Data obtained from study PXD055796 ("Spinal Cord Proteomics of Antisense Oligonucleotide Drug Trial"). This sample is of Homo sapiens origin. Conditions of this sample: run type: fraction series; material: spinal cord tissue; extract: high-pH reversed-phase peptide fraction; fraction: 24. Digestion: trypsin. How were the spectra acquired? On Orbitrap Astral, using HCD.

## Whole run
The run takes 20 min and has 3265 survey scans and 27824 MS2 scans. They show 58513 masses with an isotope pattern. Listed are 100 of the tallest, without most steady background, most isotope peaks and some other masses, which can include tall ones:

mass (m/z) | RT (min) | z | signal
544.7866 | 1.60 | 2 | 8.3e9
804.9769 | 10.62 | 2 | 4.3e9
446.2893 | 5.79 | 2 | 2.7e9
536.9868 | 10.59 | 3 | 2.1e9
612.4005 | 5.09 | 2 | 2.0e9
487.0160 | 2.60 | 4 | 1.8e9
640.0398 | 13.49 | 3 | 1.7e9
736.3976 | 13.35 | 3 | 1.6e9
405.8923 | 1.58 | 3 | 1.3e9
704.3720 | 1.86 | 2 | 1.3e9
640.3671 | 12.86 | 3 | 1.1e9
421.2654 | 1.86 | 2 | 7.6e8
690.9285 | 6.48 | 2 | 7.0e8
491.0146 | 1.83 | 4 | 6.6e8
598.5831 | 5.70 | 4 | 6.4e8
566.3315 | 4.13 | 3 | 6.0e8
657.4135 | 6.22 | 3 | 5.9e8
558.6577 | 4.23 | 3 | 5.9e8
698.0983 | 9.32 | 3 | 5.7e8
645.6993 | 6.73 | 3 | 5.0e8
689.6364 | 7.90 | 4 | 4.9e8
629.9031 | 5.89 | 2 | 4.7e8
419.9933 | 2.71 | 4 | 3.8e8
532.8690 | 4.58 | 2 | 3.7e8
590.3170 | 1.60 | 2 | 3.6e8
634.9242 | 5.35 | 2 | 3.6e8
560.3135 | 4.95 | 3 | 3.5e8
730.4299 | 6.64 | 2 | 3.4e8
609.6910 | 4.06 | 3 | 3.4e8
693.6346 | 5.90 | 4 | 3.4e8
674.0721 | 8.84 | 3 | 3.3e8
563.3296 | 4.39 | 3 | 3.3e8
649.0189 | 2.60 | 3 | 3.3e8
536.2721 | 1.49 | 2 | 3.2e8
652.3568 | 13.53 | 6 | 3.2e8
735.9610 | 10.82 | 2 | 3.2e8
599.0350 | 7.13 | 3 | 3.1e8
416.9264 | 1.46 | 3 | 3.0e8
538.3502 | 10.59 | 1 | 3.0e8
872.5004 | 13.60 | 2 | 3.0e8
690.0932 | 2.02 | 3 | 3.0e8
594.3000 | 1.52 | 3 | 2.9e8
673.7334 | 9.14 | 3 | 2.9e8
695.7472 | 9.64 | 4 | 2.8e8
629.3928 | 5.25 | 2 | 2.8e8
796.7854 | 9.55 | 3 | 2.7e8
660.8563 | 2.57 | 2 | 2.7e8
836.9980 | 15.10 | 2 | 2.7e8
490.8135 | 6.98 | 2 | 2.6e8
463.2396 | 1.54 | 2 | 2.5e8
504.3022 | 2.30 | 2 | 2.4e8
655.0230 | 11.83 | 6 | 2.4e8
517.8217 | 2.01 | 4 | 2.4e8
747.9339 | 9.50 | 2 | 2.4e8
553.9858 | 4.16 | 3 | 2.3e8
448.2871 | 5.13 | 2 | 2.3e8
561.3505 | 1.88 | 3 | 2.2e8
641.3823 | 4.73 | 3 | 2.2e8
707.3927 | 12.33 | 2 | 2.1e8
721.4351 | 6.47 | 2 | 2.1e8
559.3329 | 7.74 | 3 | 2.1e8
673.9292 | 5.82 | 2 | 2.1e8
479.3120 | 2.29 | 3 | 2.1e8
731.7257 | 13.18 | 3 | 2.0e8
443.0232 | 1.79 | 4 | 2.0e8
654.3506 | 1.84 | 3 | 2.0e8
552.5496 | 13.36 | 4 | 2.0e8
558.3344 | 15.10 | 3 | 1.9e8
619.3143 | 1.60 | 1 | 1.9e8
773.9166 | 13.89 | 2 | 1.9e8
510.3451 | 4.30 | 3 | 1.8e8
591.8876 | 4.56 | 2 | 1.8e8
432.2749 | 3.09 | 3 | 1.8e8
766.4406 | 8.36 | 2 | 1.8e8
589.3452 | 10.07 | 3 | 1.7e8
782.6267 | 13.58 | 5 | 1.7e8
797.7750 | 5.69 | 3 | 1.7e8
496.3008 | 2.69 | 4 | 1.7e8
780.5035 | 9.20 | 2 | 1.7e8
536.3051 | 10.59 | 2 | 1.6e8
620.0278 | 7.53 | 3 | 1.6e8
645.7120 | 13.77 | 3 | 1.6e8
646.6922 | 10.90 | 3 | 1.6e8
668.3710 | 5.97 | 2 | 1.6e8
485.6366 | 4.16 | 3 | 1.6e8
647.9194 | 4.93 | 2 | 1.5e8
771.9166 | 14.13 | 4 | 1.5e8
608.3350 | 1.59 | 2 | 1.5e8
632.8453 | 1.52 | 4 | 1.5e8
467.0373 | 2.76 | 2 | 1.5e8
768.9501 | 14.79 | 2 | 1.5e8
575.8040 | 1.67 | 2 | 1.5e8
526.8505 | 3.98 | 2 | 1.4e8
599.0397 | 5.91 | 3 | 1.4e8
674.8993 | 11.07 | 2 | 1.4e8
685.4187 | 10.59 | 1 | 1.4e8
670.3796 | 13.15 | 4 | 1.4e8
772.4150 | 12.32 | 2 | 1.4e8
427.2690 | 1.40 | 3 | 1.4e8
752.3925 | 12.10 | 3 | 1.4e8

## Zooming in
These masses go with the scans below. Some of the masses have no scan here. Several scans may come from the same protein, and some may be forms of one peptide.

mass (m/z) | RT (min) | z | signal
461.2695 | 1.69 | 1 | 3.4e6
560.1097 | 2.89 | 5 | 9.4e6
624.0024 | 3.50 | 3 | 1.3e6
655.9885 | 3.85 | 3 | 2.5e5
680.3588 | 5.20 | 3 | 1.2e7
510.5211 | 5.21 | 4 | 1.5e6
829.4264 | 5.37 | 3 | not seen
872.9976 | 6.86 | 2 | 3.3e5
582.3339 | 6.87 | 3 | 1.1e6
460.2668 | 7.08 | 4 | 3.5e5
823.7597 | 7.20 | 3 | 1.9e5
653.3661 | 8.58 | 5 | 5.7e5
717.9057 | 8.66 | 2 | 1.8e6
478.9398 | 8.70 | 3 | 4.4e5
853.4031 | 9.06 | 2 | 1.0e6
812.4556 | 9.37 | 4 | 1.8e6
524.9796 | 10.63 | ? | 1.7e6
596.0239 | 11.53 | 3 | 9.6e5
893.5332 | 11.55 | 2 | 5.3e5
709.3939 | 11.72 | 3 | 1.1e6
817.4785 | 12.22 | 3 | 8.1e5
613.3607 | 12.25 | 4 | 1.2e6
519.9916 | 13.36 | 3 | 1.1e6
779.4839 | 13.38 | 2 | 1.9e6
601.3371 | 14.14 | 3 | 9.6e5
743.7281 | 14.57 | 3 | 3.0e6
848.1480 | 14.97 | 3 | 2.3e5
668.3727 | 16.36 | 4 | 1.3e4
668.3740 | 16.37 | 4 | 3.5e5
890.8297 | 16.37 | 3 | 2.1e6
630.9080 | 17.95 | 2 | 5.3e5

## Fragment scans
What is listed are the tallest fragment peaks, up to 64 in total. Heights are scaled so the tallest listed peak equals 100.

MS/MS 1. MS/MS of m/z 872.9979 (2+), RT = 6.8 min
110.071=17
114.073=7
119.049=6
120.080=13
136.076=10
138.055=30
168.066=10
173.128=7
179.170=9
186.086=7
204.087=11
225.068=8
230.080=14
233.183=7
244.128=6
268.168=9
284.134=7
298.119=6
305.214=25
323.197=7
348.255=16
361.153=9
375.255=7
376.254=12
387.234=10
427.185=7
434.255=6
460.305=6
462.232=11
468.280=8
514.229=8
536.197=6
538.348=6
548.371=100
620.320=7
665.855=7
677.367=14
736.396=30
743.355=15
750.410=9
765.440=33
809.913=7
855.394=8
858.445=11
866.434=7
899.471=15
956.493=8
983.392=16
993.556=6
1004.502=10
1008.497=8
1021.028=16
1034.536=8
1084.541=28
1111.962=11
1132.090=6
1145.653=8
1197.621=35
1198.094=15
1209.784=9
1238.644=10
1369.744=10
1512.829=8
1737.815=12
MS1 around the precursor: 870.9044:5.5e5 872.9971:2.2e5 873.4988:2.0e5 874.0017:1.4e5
Top candidate: (tmtpro)-ASC(cam)LYGQLPK(tmtpro)
Posterior probability: 99%
Other candidates: nothing close
Protein: Glutathione S-transferase P (GSTP1, P09211)
Peak identities:
mz,ion
136.076,imm. Y
305.214,cleaved tag
348.255,a1
361.153,int(SC(cam)L)
376.254,b1
462.232,int(LYGQ)
548.371,y2
736.396,b4
899.471,b5
956.493,b6
1084.541,b7
1197.621,b8
1369.744,y9

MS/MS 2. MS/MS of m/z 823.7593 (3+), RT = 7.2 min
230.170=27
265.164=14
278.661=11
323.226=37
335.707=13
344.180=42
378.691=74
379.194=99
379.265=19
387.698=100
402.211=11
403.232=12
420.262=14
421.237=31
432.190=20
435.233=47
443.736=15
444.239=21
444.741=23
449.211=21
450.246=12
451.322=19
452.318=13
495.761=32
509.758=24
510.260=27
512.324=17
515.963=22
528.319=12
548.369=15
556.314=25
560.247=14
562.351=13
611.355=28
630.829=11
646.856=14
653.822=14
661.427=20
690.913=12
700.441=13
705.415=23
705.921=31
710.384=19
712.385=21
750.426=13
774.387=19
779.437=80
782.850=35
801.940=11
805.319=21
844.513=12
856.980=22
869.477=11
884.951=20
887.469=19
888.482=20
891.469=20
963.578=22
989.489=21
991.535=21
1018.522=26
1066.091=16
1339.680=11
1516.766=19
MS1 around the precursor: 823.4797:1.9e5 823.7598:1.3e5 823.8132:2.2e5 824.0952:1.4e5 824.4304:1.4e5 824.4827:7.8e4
Top candidate: (tmtpro)-GGHMSLMLPGYNQPAC(cam)K(tmtpro)
Posterior probability: 99%
Other candidates: nothing close
Protein: WD repeat-containing protein 7 (WDR7, Q9Y4E6)
Peak identities:
mz,ion
278.661,b3²⁺
344.180,b4²⁺
378.691,b5-H2O²⁺
387.698,b5²⁺
435.233,b6-H2O²⁺
444.239,b6²⁺
444.741,b6²⁺ isotope
451.322,y1
509.758,b7²⁺
510.260,b7²⁺ isotope
528.319,a3
556.314,b3
560.247,int(PGYNQ)
611.355,y2
774.387,b5
779.437,y4
887.469,b6
1018.522,b7

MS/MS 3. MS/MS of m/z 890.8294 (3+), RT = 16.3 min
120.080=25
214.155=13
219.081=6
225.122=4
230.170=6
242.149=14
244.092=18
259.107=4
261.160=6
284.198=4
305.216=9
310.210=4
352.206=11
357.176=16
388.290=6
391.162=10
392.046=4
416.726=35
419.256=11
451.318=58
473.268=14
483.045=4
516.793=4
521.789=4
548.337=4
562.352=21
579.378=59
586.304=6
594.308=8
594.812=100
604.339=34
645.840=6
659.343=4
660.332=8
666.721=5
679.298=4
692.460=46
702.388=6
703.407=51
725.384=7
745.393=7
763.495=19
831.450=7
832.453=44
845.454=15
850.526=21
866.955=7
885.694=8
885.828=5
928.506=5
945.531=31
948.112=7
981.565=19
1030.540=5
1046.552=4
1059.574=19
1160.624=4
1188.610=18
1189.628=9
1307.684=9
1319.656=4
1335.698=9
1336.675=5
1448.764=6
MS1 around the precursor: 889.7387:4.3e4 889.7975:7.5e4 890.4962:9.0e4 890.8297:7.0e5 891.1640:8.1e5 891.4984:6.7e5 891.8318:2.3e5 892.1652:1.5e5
Top candidate: (tmtpro)-NGQVELNEFLQLMSAIQK(tmtpro)
Posterior probability: 99%
Other candidates: nothing close
Protein: Glycerol-3-phosphate dehydrogenase, mitochondrial (GPD2, P43304)
Peak identities:
mz,ion
120.080,imm. F
214.155,int(LQ-CO)
219.081,int(MS)
242.149,int(LQ)
244.092,int(NE)
261.160,int(FL)
305.216,cleaved tag
357.176,int(QVE)
391.162,int(NEF)
419.256,b1
451.318,y1
562.352,y2-NH3
579.378,y2
604.339,b3
692.460,y3
703.407,b4
763.495,y4
832.453,b5
850.526,y5
928.506,b6-NH3
945.531,b6
981.565,y6
1059.574,b7
1160.624,a8
1188.610,b8
1307.684,a9
1335.698,b9
1448.764,b10

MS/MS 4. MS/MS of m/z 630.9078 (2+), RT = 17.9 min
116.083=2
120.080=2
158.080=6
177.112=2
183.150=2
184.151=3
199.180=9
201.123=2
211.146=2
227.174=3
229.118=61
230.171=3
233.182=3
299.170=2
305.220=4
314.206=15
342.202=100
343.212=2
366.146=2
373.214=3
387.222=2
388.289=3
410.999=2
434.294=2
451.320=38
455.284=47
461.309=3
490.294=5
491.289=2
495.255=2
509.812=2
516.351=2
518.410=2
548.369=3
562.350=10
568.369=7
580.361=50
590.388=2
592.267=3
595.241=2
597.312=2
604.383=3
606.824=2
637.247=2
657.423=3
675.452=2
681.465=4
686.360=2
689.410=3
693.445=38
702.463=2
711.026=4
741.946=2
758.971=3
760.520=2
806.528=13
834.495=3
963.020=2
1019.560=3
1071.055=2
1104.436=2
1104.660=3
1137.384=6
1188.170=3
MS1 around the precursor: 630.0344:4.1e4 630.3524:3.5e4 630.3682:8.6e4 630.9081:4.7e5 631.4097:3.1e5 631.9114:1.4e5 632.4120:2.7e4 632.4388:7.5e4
Top candidate: VIEILIEK(tmtpro)
Posterior probability: 90%
Other candidates: VEIILIEK(tmtpro) (10%)
These differ by one swap of neighbours.
Protein: WD repeat-containing protein 7 (WDR7, Q9Y4E6)
Peak identities (best match):
mz,ion
199.180,int(IL-CO)
227.174,int(IL)
314.206,a3
342.202,b3
434.294,y1-NH3
451.320,y1
455.284,b4
562.350,y2-H2O
568.369,b5
580.361,y2
693.445,y3
806.528,y4

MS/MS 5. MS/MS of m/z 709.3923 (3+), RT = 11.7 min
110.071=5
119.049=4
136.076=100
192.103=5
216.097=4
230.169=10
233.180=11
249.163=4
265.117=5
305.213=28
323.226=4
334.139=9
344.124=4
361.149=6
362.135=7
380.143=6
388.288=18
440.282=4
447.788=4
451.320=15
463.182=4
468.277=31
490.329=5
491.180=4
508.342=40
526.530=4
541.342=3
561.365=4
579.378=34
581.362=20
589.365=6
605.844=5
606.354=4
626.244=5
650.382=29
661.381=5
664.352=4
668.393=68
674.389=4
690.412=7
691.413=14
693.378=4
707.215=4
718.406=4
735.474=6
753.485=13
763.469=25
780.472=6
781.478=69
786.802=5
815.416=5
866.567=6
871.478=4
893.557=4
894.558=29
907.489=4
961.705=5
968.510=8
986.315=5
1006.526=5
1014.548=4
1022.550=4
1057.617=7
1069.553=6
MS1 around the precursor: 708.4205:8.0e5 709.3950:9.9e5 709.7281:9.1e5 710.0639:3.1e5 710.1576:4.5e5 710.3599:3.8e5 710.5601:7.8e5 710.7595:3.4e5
Top candidate: (tmtpro)-YISLIYTN(-nh3)YEAGK(tmtpro)
Posterior probability: 75%
Other candidates: nothing close
Protein: Glutathione S-transferase P (GSTP1, P09211), if the peptide is right
Peak identities:
mz,ion
136.076,imm. Y
265.117,int(YT)
305.213,cleaved tag
344.124,int(YTN(-nh3)-H2O)
362.135,int(YTN(-nh3))
440.282,a1
451.320,y1
468.277,b1
490.329,y2-H2O
491.180,int(TN(-nh3)YE)
508.342,y2
561.365,y3-H2O
579.378,y3
581.362,b2
650.382,b3-H2O
664.352,y9-H2O²⁺
668.393,b3
690.412,y4-H2O
753.485,a4
763.469,b4-H2O
781.478,b4
866.567,a5
871.478,y5
894.558,b5
968.510,y6
1057.617,b6
1069.553,y7

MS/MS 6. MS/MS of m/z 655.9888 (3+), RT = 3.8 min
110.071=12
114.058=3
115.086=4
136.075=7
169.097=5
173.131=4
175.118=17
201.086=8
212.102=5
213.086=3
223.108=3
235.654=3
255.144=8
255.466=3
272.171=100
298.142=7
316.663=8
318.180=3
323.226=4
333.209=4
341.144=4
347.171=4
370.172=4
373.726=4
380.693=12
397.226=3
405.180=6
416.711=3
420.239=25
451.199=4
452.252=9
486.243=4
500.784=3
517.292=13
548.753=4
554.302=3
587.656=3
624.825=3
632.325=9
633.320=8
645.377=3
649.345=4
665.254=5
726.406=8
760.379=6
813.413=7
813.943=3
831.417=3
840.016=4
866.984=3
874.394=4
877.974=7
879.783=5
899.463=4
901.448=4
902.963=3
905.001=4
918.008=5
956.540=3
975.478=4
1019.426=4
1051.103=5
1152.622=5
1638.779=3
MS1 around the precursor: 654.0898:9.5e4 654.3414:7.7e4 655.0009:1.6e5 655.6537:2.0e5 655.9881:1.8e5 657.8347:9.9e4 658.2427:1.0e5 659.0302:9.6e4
Top candidate: (tmtpro)-DPDQAASYTVEPDPR selected as M+1
Posterior probability: 99%
Other candidates: nothing close
Protein: Polyamine-transporting ATPase 13A2 (ATP13A2, Q9NQ11)
Peak identities:
mz,ion
136.075,imm. Y
175.118,y1
213.086,int(PD)
255.144,y2-NH3
272.171,y2
298.142,y5-H2O²⁺
341.144,int(PDQ)
370.172,y3-NH3
420.239,b1
517.292,b2
632.325,b3
760.379,b4
813.413,y7
831.417,b5

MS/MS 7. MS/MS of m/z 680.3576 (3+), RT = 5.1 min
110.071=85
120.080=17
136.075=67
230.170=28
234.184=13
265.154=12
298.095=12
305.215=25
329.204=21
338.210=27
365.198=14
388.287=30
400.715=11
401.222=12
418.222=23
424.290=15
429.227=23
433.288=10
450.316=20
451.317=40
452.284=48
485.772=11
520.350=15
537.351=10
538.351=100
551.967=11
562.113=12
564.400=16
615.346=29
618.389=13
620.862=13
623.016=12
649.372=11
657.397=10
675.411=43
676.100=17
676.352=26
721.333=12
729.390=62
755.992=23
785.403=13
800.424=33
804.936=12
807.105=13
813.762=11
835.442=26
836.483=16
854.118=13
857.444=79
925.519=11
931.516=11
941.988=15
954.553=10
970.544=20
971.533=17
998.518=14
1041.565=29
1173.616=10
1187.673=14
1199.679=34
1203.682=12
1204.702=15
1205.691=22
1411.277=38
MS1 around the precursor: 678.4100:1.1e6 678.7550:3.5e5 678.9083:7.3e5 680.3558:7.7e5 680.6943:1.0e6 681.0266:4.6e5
Top candidate: (tmtpro)-FYNAGLAYC(cam)HSK(tmtpro)
Posterior probability: 99%
Other candidates: nothing close
Protein: Retinol dehydrogenase 11 (RDH11, Q8TC12)
Peak identities:
mz,ion
110.071,imm. H
120.080,imm. F
136.075,imm. Y
298.095,int(C(cam)H)
305.215,cleaved tag
329.204,y3-H2O²⁺
338.210,y3²⁺
418.222,y4²⁺
424.290,a1
451.317,y1
452.284,b1
520.350,y2-H2O
538.351,y2
615.346,b2
657.397,y3-H2O
675.411,y3
729.390,b3
785.403,y11-H2O²⁺
800.424,b4
835.442,y4
857.444,b5
970.544,b6
998.518,y5
1041.565,b7

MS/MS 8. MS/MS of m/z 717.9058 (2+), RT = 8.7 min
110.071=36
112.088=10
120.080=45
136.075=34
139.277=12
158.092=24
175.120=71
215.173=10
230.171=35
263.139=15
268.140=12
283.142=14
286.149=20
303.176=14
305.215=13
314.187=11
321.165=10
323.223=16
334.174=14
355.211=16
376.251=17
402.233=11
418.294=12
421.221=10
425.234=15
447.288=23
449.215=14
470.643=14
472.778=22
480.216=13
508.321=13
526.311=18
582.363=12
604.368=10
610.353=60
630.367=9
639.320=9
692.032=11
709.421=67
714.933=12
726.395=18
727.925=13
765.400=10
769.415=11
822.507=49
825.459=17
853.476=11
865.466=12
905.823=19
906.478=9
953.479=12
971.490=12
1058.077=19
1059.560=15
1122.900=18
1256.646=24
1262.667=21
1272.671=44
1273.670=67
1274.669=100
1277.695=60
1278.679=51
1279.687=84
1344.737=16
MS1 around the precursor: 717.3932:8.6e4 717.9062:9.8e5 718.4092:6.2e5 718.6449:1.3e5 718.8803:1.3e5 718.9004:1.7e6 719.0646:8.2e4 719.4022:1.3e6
Top candidate: (tmtpro)-AAYVLFYQR
Posterior probability: 99%
Other candidates: nothing close
Protein: Ubiquitin carboxyl-terminal hydrolase 11 (USP11, P51784) (or a close relative)
Peak identities:
mz,ion
112.088,imm. R-NH3
120.080,imm. F
136.075,imm. Y
158.092,y1-NH3
175.120,y1
286.149,y2-NH3
303.176,y2
305.215,cleaved tag
334.174,int(AYV)
376.251,b1
447.288,b2
449.215,y3-NH3
582.363,a3
610.353,b3
709.421,b4
726.395,y5
822.507,b5
825.459,y6
971.490,y7-NH3
1059.560,y8

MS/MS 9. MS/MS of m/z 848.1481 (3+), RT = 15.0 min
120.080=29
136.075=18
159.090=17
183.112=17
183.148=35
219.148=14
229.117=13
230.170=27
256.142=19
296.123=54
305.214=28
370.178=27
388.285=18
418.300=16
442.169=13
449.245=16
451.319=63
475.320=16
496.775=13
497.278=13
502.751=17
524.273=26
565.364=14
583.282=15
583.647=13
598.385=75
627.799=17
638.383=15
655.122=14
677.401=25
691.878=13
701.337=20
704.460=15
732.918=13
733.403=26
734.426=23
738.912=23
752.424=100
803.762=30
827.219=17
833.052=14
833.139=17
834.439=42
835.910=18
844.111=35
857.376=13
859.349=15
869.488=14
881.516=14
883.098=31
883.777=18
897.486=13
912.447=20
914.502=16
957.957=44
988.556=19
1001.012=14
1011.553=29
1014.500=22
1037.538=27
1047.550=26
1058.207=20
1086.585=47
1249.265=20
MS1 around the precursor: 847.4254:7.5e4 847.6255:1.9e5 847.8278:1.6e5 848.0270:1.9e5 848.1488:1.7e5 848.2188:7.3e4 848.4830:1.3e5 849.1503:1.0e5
Top candidate: not identified

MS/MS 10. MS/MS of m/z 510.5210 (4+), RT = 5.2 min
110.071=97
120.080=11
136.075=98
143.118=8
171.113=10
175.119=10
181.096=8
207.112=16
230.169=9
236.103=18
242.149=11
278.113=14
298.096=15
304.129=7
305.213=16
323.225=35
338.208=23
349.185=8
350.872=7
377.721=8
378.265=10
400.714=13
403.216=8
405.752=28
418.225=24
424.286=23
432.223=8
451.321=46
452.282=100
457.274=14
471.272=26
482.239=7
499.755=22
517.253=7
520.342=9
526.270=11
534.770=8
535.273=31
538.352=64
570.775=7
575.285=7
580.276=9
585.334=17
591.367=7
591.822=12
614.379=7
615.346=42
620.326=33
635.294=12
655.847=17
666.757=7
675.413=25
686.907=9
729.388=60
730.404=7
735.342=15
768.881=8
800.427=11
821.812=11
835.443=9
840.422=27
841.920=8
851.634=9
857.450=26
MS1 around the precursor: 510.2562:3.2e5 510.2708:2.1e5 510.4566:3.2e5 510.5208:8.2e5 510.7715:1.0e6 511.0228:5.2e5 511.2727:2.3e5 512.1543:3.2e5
The same neutral mass as scan 7, at another charge and at about the same time. Shared peaks include scan 7's b4, b5, y1, y2, y3, y3²⁺, y4 and y4²⁺.
Top candidate: (tmtpro)-FYNAGLAYC(cam)HSK(tmtpro)
Posterior probability: 99%
Other candidates: nothing close
Protein: Retinol dehydrogenase 11 (RDH11, Q8TC12)
Peak identities:
mz,ion
110.071,imm. H
120.080,imm. F
136.075,imm. Y
143.118,int(GL-CO)
171.113,int(GL)
242.149,int(AGL)
278.113,int(YN)
298.096,int(C(cam)H)
305.213,cleaved tag
338.208,y3²⁺
418.225,y4²⁺
424.286,a1
451.321,y1
452.282,b1
499.755,y5²⁺
520.342,y2-H2O
526.270,y6-H2O²⁺
535.273,y6²⁺
538.352,y2
591.822,y7²⁺
615.346,b2
620.326,y8²⁺
655.847,y9²⁺
675.413,y3
729.388,b3
800.427,b4
835.443,y4
840.422,b5-NH3
857.450,b5

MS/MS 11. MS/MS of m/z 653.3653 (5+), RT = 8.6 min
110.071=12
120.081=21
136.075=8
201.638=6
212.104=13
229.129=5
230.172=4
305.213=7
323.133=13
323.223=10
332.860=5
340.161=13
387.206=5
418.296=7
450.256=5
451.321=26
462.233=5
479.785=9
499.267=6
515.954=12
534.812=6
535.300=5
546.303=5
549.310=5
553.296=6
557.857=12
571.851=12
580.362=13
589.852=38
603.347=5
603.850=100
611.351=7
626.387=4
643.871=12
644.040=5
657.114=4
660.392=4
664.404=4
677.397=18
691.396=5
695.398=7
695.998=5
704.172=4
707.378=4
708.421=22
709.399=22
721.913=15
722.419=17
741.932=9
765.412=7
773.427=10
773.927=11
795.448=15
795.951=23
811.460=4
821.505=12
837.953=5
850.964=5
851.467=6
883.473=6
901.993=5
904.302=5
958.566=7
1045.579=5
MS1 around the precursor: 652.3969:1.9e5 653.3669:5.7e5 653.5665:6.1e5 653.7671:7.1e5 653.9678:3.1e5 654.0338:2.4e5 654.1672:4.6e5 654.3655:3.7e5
Top candidate: (tmtpro)-PM(ox)PPRPPLPNQQFGVSLQHLQEK(tmtpro)
Posterior probability: 80%
Other candidates: (tmtpro)-P(ox)MPPRPPLPNQQFGVSLQHLQEK(tmtpro) (10%)
The peaks do not settle the modification site.
Protein: Rho GTPase-activating protein 1 (ARHGAP1, Q07960)
Peak identities (best match):
mz,ion
110.071,imm. H
120.081,imm. F
212.104,int(PN)
305.213,cleaved tag
340.161,int(PNQ)
450.256,b5²⁺
451.321,y1
479.785,y5²⁺
534.812,y6-H2O²⁺
535.300,y6-NH3²⁺
549.310,b2
580.362,y2
603.850,b8²⁺
643.871,y8²⁺
691.396,y3-NH3
708.421,y3
709.399,b10²⁺
721.913,y10²⁺
722.419,y10²⁺ isotope
773.427,b11²⁺
773.927,b11²⁺ isotope
795.448,y11²⁺
795.951,y11²⁺ isotope
821.505,y4
850.964,y12-NH3²⁺
851.467,y12-NH3²⁺ isotope
901.993,b13-H2O²⁺
958.566,y5

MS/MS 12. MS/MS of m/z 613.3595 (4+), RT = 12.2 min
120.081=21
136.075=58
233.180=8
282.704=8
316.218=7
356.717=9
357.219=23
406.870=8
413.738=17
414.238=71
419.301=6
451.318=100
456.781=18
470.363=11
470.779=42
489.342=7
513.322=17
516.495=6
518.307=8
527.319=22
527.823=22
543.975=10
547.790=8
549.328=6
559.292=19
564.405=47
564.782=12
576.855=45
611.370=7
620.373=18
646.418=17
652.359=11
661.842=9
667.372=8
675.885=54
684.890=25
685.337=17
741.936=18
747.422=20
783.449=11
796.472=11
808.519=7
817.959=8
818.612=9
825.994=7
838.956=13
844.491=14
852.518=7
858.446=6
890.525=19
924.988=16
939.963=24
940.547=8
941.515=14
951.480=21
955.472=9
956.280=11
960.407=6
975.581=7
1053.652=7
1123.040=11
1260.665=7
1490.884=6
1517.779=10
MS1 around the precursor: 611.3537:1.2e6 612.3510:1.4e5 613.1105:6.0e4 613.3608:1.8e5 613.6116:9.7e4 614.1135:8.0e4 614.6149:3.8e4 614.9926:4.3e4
Top candidate: (tmtpro)-TLGHNLLVSELYNQLK(tmtpro)
Posterior probability: 99%
Other candidates: nothing close
Protein: Cullin-4A (CUL4A, Q13619)
Peak identities:
mz,ion
136.075,imm. Y
282.704,y2²⁺
357.219,b4²⁺
414.238,b5²⁺
451.318,y1
470.779,b6²⁺
518.307,b7-H2O²⁺
527.319,b7²⁺
527.823,b7²⁺ isotope
564.405,y2
576.855,b8²⁺
611.370,b9-H2O²⁺
620.373,b9²⁺
675.885,b10-H2O²⁺
684.890,b10²⁺
747.422,y10-NH3²⁺
940.547,b6
1053.652,b7

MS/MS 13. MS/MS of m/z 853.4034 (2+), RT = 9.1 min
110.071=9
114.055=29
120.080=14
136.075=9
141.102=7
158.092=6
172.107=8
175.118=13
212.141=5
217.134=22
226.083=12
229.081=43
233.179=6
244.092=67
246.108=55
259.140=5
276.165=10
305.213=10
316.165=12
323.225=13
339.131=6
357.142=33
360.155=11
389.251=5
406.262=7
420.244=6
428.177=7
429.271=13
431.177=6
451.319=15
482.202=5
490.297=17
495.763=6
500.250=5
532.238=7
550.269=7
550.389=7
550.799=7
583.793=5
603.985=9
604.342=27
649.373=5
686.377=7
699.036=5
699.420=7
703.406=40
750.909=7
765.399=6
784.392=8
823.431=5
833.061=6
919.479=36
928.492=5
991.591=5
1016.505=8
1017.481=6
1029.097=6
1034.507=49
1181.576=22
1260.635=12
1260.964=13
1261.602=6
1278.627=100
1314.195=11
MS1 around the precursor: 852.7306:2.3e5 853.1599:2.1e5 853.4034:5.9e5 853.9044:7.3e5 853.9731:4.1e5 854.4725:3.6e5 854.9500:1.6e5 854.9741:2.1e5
Top candidate: (ac)-ADQAPFDTDVNTLTR
Posterior probability: 99%
Other candidates: nothing close
Protein: Fructose-1,6-bisphosphatase 1 (FBP1, P09467)
Peak identities:
mz,ion
114.055,b1
120.080,imm. F
158.092,y1-NH3
175.118,y1
229.081,b2
244.092,int(DQ)
259.140,y2-NH3
276.165,y2
316.165,int(APF)
339.131,b3-H2O
357.142,b3
360.155,int(PFD)
389.251,y3
428.177,b4
431.177,int(DTDV)
490.297,y4
604.342,y5
686.377,y6-NH3
703.406,y6
919.479,y8
1016.505,y9-H2O
1017.481,y9-NH3
1034.507,y9
1181.576,y10
1261.602,y11-NH3
1278.627,y11

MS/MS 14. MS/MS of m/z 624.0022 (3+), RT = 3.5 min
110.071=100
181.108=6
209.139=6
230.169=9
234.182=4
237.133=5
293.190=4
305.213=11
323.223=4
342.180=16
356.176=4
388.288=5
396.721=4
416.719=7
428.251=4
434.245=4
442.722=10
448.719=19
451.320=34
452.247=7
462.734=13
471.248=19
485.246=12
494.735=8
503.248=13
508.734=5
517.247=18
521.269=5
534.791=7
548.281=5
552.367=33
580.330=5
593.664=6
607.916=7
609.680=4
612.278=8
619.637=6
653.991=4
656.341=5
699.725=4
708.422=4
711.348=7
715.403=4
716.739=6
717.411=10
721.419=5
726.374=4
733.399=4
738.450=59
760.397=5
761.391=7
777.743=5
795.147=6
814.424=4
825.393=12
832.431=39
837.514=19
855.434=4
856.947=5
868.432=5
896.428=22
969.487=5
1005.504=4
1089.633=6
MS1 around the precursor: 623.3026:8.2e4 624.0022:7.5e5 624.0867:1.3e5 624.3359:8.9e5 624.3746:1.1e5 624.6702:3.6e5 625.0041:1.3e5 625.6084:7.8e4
Top candidate: (tmtpro)-M(ox)C(cam)VNAHVWTK(tmtpro)
Posterior probability: 99%
Other candidates: nothing close
Protein: Oxysterol-binding protein-related protein 11 (OSBPL11, Q9BXB4)
Peak identities:
mz,ion
110.071,imm. H
209.139,int(HV-CO)
237.133,int(HV)
305.213,cleaved tag
451.320,y1
452.247,b1
508.734,b6-NH3²⁺
517.247,b6²⁺
548.281,b2-CH4SO
552.367,y2
580.330,y7²⁺
612.278,b2
711.348,b3
721.419,y3-NH3
738.450,y3
761.391,b4-CH4SO
825.393,b4
832.431,b5-CH4SO
837.514,y4
868.432,a5
896.428,b5
969.487,b6-CH4SO

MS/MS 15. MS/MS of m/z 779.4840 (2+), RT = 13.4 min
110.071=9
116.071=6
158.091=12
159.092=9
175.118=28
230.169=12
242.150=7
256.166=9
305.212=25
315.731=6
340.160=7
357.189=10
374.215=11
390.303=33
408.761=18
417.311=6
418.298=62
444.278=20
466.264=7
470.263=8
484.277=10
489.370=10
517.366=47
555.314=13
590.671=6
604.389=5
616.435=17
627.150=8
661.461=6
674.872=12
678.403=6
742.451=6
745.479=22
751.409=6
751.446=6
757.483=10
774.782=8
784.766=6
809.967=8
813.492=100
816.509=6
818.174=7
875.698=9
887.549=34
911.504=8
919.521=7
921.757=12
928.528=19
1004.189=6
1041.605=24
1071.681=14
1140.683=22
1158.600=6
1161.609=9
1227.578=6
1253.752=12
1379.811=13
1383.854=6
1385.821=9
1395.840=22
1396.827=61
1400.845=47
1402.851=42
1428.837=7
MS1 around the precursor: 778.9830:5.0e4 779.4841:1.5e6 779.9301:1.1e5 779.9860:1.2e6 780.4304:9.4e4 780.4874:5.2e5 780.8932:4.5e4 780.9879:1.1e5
Top candidate: (tmtpro)-LVLDAALALQAR
Posterior probability: 99%
Other candidates: nothing close
Protein: Alpha-1,3/1,6-mannosyltransferase ALG2 (ALG2, Q9H553)
Peak identities:
mz,ion
158.091,y1-NH3
175.118,y1
242.150,int(LQ)
256.166,int(AAL)
305.212,cleaved tag
357.189,y3-NH3
374.215,y3
390.303,a1
418.298,b1
470.263,y4-NH3
489.370,a2
517.366,b2
742.451,y7
745.479,b4
813.492,y8
816.509,b5
887.549,b6
911.504,y9-NH3
928.528,y9
1041.605,y10
1071.681,b8
1140.683,y11
1383.854,b11

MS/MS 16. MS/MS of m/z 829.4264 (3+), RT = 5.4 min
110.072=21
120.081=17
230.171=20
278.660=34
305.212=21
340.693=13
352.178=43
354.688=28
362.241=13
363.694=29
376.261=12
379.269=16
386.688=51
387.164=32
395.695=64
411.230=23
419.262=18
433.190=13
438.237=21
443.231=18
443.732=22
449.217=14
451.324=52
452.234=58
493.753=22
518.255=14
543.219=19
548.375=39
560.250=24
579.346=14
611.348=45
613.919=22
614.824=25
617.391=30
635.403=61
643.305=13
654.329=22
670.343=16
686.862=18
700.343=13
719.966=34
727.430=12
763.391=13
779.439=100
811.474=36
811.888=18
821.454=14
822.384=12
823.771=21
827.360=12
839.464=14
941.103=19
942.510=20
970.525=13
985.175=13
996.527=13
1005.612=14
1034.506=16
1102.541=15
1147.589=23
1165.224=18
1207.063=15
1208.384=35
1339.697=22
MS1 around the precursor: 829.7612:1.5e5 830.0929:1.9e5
Top candidate: (tmtpro)-GGHM(ox)SLMLPGYNQPAC(cam)K(tmtpro) selected as M+1
Posterior probability: 98%
Other candidates: nothing close
Protein: WD repeat-containing protein 7 (WDR7, Q9Y4E6)
Peak identities:
mz,ion
110.072,imm. H
278.660,b3²⁺
305.212,cleaved tag
352.178,b4²⁺
362.241,b1
386.688,b5-H2O²⁺
395.695,b5²⁺
419.262,b2
443.231,b6-H2O²⁺
443.732,b6-H2O²⁺ isotope
451.324,y1
452.234,b6²⁺
611.348,y2
779.439,y4
839.464,b6-CH4SO
1034.506,b7
1147.589,b8

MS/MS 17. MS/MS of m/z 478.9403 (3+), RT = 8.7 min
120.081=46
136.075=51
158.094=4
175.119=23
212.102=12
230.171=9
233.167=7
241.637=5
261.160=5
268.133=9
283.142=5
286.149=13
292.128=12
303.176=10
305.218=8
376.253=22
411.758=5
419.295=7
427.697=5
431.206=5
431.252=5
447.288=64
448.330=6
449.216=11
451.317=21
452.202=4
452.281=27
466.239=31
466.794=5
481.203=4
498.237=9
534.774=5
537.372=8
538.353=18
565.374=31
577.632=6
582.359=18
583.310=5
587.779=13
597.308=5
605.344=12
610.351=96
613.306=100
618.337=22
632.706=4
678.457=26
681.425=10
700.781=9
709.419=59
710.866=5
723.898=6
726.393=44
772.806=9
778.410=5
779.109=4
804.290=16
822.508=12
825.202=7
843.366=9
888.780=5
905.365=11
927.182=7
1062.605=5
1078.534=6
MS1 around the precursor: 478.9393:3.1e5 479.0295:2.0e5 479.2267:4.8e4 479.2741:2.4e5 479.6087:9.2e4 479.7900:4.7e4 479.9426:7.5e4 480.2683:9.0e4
Same neutral mass as scan 8, in a different charge state and at about the same time. The peaks in common include scan 8's b1, b2, b3, b4, b5, y1, y2 and y5.
Top candidate: (tmtpro)-AAYVLFYQR
Posterior probability: 99%
Other candidates: nothing close
Protein: Ubiquitin carboxyl-terminal hydrolase 11 (USP11, P51784) (or a close relative)
Peak identities:
mz,ion
120.081,imm. F
136.075,imm. Y
158.094,y1-NH3
175.119,y1
261.160,int(LF)
286.149,y2-NH3
292.128,int(YQ)
303.176,y2
376.253,b1
419.295,a2
447.288,b2
449.216,y3-NH3
466.239,y3
582.359,a3
610.351,b3
613.306,y4
681.425,a4
709.419,b4
726.393,y5
822.508,b5

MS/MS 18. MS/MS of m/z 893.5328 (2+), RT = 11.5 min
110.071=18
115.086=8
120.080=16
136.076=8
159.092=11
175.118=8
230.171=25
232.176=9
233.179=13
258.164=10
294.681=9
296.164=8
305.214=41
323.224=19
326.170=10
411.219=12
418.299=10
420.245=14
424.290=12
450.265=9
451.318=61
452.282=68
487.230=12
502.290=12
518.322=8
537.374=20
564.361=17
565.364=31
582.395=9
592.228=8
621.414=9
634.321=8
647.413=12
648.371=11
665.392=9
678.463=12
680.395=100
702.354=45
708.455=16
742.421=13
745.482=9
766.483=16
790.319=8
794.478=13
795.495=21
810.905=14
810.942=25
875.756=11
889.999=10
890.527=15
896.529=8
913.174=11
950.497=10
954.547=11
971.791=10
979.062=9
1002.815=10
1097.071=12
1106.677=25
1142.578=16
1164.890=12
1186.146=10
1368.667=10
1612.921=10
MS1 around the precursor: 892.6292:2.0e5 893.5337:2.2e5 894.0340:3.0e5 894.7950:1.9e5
Top candidate: (tmtpro)-FLDPITSSGIK(tmtpro)
Posterior probability: 99%
Other candidates: nothing close
Protein: Lysophosphatidylserine lipase ABHD12 (ABHD12, Q8N2K0)
Peak identities:
mz,ion
120.080,imm. F
305.214,cleaved tag
326.170,int(LDP)
424.290,a1
451.318,y1
452.282,b1
537.374,a2
565.364,b2
621.414,y3
680.395,b3
708.455,y4
795.495,y5
890.527,b5
896.529,y6
1106.677,y8

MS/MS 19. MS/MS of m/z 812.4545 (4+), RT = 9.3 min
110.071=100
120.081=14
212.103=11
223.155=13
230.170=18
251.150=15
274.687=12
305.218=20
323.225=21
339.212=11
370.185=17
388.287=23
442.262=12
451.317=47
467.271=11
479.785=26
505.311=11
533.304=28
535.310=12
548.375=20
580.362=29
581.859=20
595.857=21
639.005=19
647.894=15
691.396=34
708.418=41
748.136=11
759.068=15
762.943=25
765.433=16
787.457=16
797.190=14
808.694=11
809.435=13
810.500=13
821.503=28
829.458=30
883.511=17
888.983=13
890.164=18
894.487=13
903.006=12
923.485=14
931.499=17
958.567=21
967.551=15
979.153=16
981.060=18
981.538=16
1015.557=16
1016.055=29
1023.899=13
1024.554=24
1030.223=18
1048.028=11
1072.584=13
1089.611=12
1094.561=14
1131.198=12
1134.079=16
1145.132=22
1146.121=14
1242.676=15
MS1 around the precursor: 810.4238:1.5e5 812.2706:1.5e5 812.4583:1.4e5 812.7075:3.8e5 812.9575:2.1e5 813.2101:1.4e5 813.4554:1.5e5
Top candidate: (tmtpro)-PMPPRPPLPNQQFGVSLQHLQEK(tmtpro)
Posterior probability: 99%
Other candidates: nothing close
Protein: Rho GTPase-activating protein 1 (ARHGAP1, Q07960)
Peak identities:
mz,ion
110.071,imm. H
120.081,imm. F
212.103,int(PN)
223.155,int(HL-CO)
251.150,int(HL)
442.262,b5²⁺
451.317,y1
479.785,y5²⁺
505.311,a2
533.304,b2
535.310,y6-NH3²⁺
580.362,y2
595.857,b8²⁺
691.396,y3-NH3
708.418,y3
765.433,b11²⁺
809.435,b19³⁺
821.503,y4
829.458,b12²⁺
883.511,b5
894.487,b13-NH3²⁺
903.006,b13²⁺
931.499,b14²⁺
958.567,y5
981.060,b15²⁺
1015.557,b16-H2O²⁺
1016.055,b16-NH3²⁺
1024.554,b16²⁺
1072.584,b17-NH3²⁺
1145.132,b18²⁺

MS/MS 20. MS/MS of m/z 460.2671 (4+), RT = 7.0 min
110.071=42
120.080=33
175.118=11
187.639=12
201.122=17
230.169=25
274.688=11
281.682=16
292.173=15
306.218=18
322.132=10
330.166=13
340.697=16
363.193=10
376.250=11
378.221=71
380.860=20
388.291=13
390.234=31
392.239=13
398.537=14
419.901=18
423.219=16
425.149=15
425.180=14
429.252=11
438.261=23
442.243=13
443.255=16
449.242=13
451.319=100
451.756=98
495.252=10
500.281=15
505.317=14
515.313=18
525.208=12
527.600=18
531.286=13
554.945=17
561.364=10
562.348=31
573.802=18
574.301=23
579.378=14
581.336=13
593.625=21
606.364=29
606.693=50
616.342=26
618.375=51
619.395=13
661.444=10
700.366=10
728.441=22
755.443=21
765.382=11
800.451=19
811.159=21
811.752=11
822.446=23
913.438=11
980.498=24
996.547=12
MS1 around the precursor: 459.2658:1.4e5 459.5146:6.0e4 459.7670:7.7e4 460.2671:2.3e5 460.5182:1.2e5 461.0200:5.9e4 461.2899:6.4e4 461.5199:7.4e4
Top candidate: (tmtpro)-ALEHFPM(ox)LQK(tmtpro)
Posterior probability: 99%
Other candidates: nothing close
Protein: Glycerol-3-phosphate dehydrogenase, mitochondrial (GPD2, P43304)
Peak identities:
mz,ion
110.071,imm. H
120.080,imm. F
281.682,y2-NH3²⁺
376.250,b1
378.221,b4²⁺
451.319,y1
451.756,b5²⁺
500.281,b6²⁺
561.364,y2-H2O
562.348,y2-NH3
573.802,b7²⁺
574.301,b7²⁺ isotope
579.378,y2
618.375,b3
755.443,b4

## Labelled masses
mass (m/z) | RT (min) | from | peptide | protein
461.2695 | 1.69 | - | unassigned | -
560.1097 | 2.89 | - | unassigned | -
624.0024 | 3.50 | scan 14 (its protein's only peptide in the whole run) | (tmtpro)-M(ox)C(cam)VNAHVWTK(tmtpro) | OSBPL11 (rests on one peptide)
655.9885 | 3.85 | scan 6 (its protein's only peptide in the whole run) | (tmtpro)-DPDQAASYTVEPDPR selected as M+1 | ATP13A2 (rests on one peptide)
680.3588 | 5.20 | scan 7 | (tmtpro)-FYNAGLAYC(cam)HSK(tmtpro) | RDH11
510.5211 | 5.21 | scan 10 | (tmtpro)-FYNAGLAYC(cam)HSK(tmtpro) | RDH11
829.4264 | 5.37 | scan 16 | (tmtpro)-GGHM(ox)SLMLPGYNQPAC(cam)K(tmtpro) selected as M+1 | WDR7
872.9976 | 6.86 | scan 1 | (tmtpro)-ASC(cam)LYGQLPK(tmtpro) | GSTP1
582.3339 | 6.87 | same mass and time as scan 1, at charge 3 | (tmtpro)-ASC(cam)LYGQLPK(tmtpro) | GSTP1
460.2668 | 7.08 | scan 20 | (tmtpro)-ALEHFPM(ox)LQK(tmtpro) | GPD2
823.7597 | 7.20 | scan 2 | (tmtpro)-GGHMSLMLPGYNQPAC(cam)K(tmtpro) | WDR7
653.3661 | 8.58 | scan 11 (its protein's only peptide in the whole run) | (tmtpro)-PM(ox)PPRPPLPNQQFGVSLQHLQEK(tmtpro) (site uncertain) | ARHGAP1 (rests on one peptide)
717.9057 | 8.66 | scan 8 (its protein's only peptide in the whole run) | (tmtpro)-AAYVLFYQR | USP11 (or a close relative) (rests on one peptide)
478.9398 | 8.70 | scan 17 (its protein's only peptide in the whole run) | (tmtpro)-AAYVLFYQR | USP11 (or a close relative) (rests on one peptide)
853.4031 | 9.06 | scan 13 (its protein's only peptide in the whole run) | (ac)-ADQAPFDTDVNTLTR | FBP1 (rests on one peptide)
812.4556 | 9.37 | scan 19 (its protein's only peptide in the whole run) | (tmtpro)-PMPPRPPLPNQQFGVSLQHLQEK(tmtpro) | ARHGAP1 (rests on one peptide)
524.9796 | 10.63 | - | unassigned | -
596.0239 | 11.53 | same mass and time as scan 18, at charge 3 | (tmtpro)-FLDPITSSGIK(tmtpro) | ABHD12
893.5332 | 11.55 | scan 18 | (tmtpro)-FLDPITSSGIK(tmtpro) | ABHD12
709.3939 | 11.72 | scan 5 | (tmtpro)-YISLIYTN(-nh3)YEAGK(tmtpro) (uncertain) | GSTP1, if the peptide is right
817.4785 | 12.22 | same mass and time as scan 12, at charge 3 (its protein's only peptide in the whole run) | (tmtpro)-TLGHNLLVSELYNQLK(tmtpro) | CUL4A (rests on one peptide)
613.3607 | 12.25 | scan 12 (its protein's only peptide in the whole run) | (tmtpro)-TLGHNLLVSELYNQLK(tmtpro) | CUL4A (rests on one peptide)
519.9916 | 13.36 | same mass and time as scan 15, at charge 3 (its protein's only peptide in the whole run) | (tmtpro)-LVLDAALALQAR | ALG2 (rests on one peptide)
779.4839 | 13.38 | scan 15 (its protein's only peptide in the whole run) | (tmtpro)-LVLDAALALQAR | ALG2 (rests on one peptide)
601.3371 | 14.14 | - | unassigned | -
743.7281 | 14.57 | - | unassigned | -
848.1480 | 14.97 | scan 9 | unassigned | -
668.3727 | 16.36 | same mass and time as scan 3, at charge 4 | (tmtpro)-NGQVELNEFLQLMSAIQK(tmtpro) | GPD2
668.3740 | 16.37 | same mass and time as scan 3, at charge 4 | (tmtpro)-NGQVELNEFLQLMSAIQK(tmtpro) | GPD2
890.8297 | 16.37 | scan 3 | (tmtpro)-NGQVELNEFLQLMSAIQK(tmtpro) | GPD2
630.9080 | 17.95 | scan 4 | VIEILIEK(tmtpro) | WDR7

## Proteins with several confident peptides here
- Scans 2, 4 and 16: 2 peptides of WD repeat-containing protein 7 (WDR7, Q9Y4E6). These scans cover residues 841-857 and 1309-1316 of its 1490 residues.
- Scans 3 and 20: 2 peptides of Glycerol-3-phosphate dehydrogenase, mitochondrial (GPD2, P43304). These scans cover residues 200-209 and 676-693 of its 727 residues.